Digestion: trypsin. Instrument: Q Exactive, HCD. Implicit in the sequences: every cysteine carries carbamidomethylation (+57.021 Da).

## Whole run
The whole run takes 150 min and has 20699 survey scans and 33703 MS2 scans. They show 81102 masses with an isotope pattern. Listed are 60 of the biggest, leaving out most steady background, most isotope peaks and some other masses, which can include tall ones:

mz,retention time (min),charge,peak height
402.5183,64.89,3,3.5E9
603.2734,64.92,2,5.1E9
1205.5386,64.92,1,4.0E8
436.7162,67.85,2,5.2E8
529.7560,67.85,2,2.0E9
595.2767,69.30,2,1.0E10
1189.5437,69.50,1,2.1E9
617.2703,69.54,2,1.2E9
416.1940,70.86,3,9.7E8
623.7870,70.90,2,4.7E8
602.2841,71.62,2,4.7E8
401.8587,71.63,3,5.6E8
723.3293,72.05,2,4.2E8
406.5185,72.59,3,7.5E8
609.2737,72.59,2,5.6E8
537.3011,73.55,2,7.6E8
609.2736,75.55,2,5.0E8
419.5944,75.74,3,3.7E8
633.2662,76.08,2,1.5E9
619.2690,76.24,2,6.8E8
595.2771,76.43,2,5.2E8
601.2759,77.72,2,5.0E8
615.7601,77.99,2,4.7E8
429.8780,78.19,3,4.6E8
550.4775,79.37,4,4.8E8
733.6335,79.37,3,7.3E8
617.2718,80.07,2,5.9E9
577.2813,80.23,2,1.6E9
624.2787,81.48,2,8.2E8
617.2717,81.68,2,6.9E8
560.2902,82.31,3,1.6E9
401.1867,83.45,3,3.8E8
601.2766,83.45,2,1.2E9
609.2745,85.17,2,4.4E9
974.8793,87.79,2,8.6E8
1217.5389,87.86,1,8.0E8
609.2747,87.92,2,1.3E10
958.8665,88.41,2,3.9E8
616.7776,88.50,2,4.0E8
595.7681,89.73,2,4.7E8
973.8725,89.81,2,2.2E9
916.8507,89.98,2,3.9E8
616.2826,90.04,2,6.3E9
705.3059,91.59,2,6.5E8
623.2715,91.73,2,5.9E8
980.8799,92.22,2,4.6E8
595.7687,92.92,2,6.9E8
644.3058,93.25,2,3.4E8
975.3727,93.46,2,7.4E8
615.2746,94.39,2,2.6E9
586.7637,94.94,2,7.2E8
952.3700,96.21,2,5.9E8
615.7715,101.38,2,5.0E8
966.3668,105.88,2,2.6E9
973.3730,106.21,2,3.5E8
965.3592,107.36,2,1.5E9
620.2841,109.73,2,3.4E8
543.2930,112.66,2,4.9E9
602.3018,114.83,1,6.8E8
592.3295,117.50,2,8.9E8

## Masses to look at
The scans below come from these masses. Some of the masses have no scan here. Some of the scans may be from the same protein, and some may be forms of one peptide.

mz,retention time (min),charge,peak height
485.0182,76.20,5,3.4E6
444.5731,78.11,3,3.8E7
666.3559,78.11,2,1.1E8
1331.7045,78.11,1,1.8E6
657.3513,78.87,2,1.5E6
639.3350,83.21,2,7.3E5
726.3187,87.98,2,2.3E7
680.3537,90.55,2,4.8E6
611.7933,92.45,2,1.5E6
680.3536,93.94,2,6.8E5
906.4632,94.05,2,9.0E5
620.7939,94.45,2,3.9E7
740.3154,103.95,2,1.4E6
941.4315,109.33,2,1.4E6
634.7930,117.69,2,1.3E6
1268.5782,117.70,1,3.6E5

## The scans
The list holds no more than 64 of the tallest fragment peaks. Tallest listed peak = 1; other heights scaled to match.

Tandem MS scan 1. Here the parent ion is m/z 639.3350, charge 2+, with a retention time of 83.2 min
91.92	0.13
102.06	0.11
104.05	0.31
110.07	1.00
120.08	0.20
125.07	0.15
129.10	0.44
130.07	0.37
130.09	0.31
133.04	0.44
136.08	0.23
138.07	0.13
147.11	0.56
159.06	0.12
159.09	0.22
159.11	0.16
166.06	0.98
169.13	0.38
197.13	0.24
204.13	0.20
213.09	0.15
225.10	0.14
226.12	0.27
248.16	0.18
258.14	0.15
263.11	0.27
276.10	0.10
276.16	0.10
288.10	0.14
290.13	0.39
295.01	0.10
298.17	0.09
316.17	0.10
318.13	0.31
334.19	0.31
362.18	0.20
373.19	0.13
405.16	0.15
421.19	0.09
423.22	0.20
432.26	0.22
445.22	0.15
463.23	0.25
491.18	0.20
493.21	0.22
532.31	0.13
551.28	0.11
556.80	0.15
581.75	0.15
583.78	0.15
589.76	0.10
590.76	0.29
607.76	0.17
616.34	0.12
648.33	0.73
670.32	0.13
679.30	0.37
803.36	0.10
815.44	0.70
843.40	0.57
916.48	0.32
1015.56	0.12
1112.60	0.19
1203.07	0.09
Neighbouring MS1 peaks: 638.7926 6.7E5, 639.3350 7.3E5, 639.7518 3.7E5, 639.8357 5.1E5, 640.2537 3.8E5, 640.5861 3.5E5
Possible sequences:
1. [Formyl]-HPVTPWGVQTK (high)
What each peak is: 110.07 is immonium H, 166.06 is b1, 815.44 is y7, 147.11 is y1, 129.10 is y1-H2O, 916.48 is y8, 334.19 is a3, 130.09 is y1-NH3, 263.11 is b2, 463.23 is b4, 159.09 is immonium W, 362.18 is b3, 1112.60 is y10, 248.16 is y2, 258.14 is y5-NH3++, 445.22 is b4-H2O, 556.80 is y10++, 138.07 is a1, 532.31 is y5, 1015.56 is y9, 298.17 is PVT internal

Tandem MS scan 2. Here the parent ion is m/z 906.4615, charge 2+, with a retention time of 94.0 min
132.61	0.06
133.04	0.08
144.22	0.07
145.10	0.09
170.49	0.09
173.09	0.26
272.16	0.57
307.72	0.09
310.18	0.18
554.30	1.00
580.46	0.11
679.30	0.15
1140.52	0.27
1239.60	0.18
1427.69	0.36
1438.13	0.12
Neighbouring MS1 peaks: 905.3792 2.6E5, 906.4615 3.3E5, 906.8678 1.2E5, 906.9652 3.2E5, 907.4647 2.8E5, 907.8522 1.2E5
Possible sequences:
1. TAVVSTINGDSNVPFYK (high)
What each peak is: 554.30 is y4, 272.16 is b3, 1140.52 is y10, 173.09 is b2, 310.18 is y2, 145.10 is a2

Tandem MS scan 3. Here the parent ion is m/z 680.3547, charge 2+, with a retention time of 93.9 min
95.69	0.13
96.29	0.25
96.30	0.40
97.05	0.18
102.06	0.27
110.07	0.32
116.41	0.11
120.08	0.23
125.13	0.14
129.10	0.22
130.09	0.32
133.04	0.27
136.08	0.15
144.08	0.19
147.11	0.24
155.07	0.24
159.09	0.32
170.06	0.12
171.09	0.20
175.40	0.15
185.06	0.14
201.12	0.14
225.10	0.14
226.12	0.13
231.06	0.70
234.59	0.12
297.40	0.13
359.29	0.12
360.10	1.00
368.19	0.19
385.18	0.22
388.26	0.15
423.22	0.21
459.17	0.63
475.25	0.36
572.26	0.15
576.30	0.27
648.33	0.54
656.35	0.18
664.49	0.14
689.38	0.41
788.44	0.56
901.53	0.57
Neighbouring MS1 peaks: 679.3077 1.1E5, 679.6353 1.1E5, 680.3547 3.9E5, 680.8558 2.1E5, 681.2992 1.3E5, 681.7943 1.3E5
Possible sequences:
1. DDEVIVLTGK[Formyl]DK (high)
What each peak is: 360.10 is b3, 231.06 is b2, 459.17 is b4, 901.53 is y8, 788.44 is y7, 689.38 is y6, 475.25 is y4, 130.09 is y1-NH3, 576.30 is y5, 102.06 is immonium E, 147.11 is y1, 129.10 is y1-H2O, 572.26 is b5

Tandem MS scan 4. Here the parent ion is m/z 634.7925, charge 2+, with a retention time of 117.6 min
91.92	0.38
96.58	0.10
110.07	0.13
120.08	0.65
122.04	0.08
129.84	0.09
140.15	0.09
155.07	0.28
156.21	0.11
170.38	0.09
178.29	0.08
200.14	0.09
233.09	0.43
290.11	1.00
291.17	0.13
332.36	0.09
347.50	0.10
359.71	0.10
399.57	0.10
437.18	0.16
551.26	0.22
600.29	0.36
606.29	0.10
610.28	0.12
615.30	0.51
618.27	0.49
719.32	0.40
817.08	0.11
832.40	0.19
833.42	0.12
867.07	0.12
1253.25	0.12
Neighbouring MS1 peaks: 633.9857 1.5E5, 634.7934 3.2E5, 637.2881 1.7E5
Possible sequences:
1. [Formyl]-GFGFITPDDGSK (high)
What each peak is: 290.11 is b3, 120.08 is immonium F, 618.27 is y6, 233.09 is b2, 719.32 is y7, 832.40 is y8, 437.18 is b4, 291.17 is y3

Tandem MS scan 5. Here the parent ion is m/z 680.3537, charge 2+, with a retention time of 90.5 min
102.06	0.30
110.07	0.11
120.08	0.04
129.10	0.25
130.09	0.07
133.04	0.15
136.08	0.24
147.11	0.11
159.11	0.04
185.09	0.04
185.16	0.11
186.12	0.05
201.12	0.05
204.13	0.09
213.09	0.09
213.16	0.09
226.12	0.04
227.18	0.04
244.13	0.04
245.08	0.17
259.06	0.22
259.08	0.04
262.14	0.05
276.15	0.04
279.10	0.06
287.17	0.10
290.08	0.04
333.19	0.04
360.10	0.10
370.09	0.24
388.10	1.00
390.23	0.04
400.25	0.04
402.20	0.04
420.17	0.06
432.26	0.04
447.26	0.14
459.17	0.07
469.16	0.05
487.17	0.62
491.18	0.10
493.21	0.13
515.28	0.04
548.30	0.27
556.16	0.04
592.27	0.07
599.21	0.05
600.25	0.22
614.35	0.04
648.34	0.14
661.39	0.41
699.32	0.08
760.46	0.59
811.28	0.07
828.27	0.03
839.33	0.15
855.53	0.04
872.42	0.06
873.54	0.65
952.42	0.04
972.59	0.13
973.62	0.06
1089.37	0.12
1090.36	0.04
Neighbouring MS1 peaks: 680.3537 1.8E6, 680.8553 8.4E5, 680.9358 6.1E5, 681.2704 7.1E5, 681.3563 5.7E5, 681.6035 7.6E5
Possible sequences:
1. [Formyl]-DDEVIVLTGKDK (high)
What each peak is: 388.10 is b3, 873.54 is y8, 487.17 is b4, 760.46 is y7, 661.39 is y6, 102.06 is immonium E, 548.30 is y5, 129.10 is y1-H2O, 370.09 is b3-H2O, 259.06 is b2, 600.25 is b5, 245.08 is DE internal, 447.26 is y4, 147.11 is y1, 185.16 is VI-CO internal, 287.17 is TGK internal, 360.10 is a3, 213.16 is VI internal, 699.32 is b6, 459.17 is a4, 130.09 is y1-NH3, 186.12 is GK internal, 469.16 is b4-H2O, 262.14 is y2, 400.25 is LTGK internal, 402.20 is TGKD internal, 855.53 is y8-H2O, 390.23 is y3, 244.13 is y2-H2O

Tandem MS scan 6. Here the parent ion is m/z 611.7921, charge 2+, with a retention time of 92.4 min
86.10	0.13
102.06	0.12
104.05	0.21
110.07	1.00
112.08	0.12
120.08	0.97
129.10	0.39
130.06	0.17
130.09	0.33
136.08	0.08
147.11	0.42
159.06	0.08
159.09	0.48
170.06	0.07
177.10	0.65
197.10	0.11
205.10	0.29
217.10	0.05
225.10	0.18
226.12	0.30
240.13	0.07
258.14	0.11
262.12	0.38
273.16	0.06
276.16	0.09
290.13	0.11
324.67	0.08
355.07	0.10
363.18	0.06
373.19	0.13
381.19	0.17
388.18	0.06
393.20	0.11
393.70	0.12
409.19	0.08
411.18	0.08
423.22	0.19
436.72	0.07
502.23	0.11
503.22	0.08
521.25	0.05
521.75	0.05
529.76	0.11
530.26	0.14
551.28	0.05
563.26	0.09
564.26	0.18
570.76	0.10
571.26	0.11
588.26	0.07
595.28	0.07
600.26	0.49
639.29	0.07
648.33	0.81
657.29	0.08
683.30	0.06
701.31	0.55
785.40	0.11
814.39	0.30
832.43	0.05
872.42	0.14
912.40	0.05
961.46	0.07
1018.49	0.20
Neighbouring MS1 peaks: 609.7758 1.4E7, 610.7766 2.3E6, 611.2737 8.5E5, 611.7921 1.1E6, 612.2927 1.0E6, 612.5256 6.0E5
Possible sequences:
1. GFGFITPDD[Dehydrated]GSK (low)
2. GFGFITPDDGS[Dehydrated]K (low)
3. GFGFITPD[Dehydrated]DGSK (very low)
Too few site-determining ions to place the modification firmly.
What each peak is under the best match: 120.08 is immonium F, 177.10 is a2, 701.31 is y7, 600.26 is y6, 147.11 is y1, 129.10 is y1-H2O, 262.12 is b3, 130.09 is y1-NH3, 814.39 is y8, 205.10 is b2, 1018.49 is y10, 381.19 is a4, 86.10 is immonium L/I, 409.19 is b4, 961.46 is y9, 683.30 is y7-H2O, 388.18 is y4, 273.16 is y3-H2O

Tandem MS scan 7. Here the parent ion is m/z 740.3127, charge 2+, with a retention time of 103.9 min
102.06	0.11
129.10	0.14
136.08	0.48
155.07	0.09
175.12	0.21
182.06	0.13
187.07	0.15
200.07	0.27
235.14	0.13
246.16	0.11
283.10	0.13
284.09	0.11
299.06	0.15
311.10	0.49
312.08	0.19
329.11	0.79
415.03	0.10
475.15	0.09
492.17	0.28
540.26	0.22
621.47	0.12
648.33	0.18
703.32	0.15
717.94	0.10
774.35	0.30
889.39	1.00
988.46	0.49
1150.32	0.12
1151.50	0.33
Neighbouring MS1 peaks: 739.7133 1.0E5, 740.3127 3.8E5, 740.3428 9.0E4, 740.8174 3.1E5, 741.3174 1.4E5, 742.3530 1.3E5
Possible sequences:
1. [Formyl]-NGEYVDAYYMAR (moderate)
What each peak is: 889.39 is y7, 329.11 is b3, 311.10 is b3-H2O, 988.46 is y8, 136.08 is immonium Y, 1151.50 is y9, 774.35 is y6, 492.17 is b4, 200.07 is b2, 540.26 is y4, 175.12 is y1, 312.08 is b3-NH3, 703.32 is y5, 187.07 is GE internal, 182.06 is b2-H2O, 102.06 is immonium E, 246.16 is y2, 475.15 is b4-NH3

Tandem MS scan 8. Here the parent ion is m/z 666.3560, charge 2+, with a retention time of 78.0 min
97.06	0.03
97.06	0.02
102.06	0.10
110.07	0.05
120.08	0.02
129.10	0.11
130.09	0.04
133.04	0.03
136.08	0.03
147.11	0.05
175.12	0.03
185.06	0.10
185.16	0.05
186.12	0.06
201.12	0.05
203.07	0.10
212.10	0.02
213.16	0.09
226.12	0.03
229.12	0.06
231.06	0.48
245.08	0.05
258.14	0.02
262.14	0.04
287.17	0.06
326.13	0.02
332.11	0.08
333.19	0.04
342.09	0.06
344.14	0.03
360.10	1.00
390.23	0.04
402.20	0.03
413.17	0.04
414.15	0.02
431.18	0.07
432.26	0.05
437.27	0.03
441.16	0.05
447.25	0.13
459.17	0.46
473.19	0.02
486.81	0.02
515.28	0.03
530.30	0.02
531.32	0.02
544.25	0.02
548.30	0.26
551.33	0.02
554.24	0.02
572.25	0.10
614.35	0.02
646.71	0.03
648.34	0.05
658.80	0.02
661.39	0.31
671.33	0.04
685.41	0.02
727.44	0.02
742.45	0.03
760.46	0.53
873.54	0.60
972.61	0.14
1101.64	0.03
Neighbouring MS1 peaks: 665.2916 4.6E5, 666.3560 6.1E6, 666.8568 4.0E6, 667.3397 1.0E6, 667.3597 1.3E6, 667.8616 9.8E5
Against scan 5, the neutral mass is about 28.00 Da lighter. Shared peaks include that scan's y1, y2, y3, y4, y5, y6, y7 and y8. Shifted by that mass: scan 5's b2 to 231.06, b3 to 360.10, b4 to 459.17, b5 to 572.25, b6 to 671.33.
Possible sequences:
1. DDEVIVLTGKDK (very high)
What each peak is: 360.10 is b3, 873.54 is y8, 760.46 is y7, 231.06 is b2, 459.17 is b4, 661.39 is y6, 548.30 is y5, 972.61 is y9, 447.25 is y4, 129.10 is y1-H2O, 203.07 is a2, 102.06 is immonium E, 572.25 is b5, 213.16 is VI internal, 332.11 is a3, 431.18 is a4, 229.12 is EV internal, 342.09 is b3-H2O, 287.17 is TGK internal, 186.12 is GK internal, 245.08 is DE internal, 201.12 is EV-CO internal, 185.16 is VI-CO internal, 147.11 is y1, 441.16 is b4-H2O, 671.33 is b6, 262.14 is y2, 390.23 is y3, 130.09 is y1-NH3, 344.14 is DEV internal, 742.45 is y7-H2O, 1101.64 is y10, 437.27 is y8++, 402.20 is TGKD internal, 551.33 is y10++, 530.30 is y5-H2O, 486.81 is y9++, 326.13 is DEV-H2O internal, 554.24 is b5-H2O

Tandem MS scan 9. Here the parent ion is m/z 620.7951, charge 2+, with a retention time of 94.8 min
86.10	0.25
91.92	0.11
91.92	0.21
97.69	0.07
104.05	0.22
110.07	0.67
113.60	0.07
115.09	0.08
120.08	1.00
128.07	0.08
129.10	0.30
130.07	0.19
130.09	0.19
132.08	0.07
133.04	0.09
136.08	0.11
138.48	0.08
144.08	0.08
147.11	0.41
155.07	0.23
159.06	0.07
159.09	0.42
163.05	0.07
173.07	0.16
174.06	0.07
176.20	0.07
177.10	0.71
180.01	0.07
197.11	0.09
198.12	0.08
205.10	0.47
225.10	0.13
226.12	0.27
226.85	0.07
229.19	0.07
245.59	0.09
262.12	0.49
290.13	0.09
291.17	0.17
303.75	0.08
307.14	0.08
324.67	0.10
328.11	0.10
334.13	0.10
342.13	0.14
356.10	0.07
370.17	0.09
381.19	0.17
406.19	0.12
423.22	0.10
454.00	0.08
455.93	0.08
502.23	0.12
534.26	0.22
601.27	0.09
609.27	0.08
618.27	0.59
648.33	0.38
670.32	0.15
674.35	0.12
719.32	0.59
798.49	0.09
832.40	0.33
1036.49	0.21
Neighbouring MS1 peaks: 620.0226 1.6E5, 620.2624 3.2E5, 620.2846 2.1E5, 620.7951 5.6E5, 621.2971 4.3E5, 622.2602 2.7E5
Relative to scan 4, the neutral mass is about 27.99 Da lighter. Shared peaks include that scan's y3, y6, y7 and y8. Moved by the same mass: that scan's b2 to 205.10, b3 to 262.12.
Possible sequences:
1. GFGFITPDDGSK (very high)
What each peak is: 120.08 is immonium F, 177.10 is a2, 719.32 is y7, 618.27 is y6, 262.12 is b3, 205.10 is b2, 147.11 is y1, 832.40 is y8, 129.10 is y1-H2O, 86.10 is immonium L/I, 1036.49 is y10, 130.09 is y1-NH3, 291.17 is y3, 406.19 is y4, 328.11 is PDD internal

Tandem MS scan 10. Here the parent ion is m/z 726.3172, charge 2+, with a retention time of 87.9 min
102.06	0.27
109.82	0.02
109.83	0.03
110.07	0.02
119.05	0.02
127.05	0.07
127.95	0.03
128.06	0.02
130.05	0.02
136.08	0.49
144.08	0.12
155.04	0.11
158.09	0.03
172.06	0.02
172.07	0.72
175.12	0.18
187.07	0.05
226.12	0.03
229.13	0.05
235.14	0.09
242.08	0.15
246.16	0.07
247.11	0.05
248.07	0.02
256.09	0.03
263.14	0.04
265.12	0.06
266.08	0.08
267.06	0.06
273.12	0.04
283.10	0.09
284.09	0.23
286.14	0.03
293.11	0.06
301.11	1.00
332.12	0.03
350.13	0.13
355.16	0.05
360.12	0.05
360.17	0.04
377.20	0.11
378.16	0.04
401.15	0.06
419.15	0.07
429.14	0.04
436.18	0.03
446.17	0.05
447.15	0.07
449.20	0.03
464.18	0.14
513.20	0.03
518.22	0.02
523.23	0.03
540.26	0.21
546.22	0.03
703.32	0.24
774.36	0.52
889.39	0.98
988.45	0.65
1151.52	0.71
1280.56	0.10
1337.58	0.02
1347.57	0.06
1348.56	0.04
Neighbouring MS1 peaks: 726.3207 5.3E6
Possible sequences:
1. NGEYVDAYYMAR (very high)
What each peak is: 301.11 is b3, 889.39 is y7, 172.07 is b2, 1151.52 is y9, 988.45 is y8, 774.36 is y6, 136.08 is immonium Y, 102.06 is immonium E, 703.32 is y5, 284.09 is b3-NH3, 540.26 is y4, 175.12 is y1, 464.18 is b4, 350.13 is GEY internal, 144.08 is a2, 377.20 is y3, 155.04 is b2-NH3, 1280.56 is y10, 283.10 is b3-H2O, 235.14 is YV-CO internal, 246.16 is y2, 447.15 is b4-NH3, 293.11 is EY internal, 265.12 is EY-CO internal, 187.07 is GE internal, 229.13 is y2-NH3, 446.17 is b4-H2O, 263.14 is YV internal, 378.16 is YVD internal, 273.12 is a3, 360.17 is y3-NH3, 513.20 is DAYY internal, 332.12 is GEY-H2O internal, 158.09 is y1-NH3, 436.18 is a4, 449.20 is GEYV internal, 523.23 is y4-NH3, 546.22 is b5-NH3, 286.14 is VDA internal, 1337.58 is y11

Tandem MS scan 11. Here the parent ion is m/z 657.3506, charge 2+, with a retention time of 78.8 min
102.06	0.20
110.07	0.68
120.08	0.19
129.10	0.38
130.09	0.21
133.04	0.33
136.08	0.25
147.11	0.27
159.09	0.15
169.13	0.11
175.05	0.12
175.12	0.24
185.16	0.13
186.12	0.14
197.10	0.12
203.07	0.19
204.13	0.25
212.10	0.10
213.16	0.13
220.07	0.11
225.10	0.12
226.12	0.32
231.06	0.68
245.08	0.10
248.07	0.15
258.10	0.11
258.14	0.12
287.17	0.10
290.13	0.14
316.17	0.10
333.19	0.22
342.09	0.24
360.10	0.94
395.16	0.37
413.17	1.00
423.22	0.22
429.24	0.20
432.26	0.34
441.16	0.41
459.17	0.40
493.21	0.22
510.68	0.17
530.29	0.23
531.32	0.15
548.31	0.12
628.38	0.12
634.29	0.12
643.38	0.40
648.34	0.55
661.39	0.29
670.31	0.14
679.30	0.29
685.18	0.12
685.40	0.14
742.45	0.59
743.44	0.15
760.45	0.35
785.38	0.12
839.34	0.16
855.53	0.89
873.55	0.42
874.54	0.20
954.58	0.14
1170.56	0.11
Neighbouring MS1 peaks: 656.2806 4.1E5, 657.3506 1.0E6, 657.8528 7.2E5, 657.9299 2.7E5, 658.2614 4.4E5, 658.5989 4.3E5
Possible sequences: unknown

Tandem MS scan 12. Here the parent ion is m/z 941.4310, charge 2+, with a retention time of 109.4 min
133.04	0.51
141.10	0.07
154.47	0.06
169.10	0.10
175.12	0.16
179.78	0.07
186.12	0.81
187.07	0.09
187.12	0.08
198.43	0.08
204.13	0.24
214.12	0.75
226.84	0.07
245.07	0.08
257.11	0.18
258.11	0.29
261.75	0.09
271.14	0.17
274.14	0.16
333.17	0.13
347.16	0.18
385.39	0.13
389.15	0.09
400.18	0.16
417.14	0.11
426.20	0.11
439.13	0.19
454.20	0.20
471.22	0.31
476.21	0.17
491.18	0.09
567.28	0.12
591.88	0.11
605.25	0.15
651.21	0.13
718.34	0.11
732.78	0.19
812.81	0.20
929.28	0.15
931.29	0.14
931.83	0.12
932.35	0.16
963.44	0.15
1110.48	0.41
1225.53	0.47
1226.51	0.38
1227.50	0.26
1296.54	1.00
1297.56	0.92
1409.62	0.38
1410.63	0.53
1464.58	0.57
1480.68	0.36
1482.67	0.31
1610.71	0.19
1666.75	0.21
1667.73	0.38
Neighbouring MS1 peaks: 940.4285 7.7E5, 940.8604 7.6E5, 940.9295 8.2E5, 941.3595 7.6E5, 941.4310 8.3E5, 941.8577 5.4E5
Possible sequences:
1. NVGQ[Deamidated]AIADFNMIEEGDR at M+2 (high)
What each peak is: 1296.54 is y11, 186.12 is a2, 214.12 is b2, 1410.63 is y12 M+1, 1225.53 is y10, 1110.48 is y9, 1409.62 is y12, 1480.68 is y13, 471.22 is b5, 258.11 is GQ[Deamidated]A internal, 1666.75 is y15, 454.20 is b5-NH3, 347.16 is y3, 476.21 is y4, 271.14 is b3, 400.18 is b4, 175.12 is y1, 605.25 is y5, 567.28 is b6-NH3, 718.34 is y6, 187.07 is GQ[Deamidated] internal

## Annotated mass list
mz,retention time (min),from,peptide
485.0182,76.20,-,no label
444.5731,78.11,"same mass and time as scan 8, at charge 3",DDEVIVLTGKDK
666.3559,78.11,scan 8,DDEVIVLTGKDK
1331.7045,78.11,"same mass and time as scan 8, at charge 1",DDEVIVLTGKDK
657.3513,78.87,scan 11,no label
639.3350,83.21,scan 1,[Formyl]-HPVTPWGVQTK
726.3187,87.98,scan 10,NGEYVDAYYMAR
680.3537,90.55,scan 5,[Formyl]-DDEVIVLTGKDK
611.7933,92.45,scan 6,GFGFITPDD[Dehydrated]GSK (site uncertain)
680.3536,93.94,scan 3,DDEVIVLTGK[Formyl]DK
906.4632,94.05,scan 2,TAVVSTINGDSNVPFYK
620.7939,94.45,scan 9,GFGFITPDDGSK
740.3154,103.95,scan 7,[Formyl]-NGEYVDAYYMAR (uncertain)
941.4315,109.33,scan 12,NVGQ[Deamidated]AIADFNMIEEGDR at M+2
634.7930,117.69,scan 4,[Formyl]-GFGFITPDDGSK
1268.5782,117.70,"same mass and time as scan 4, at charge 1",[Formyl]-GFGFITPDDGSK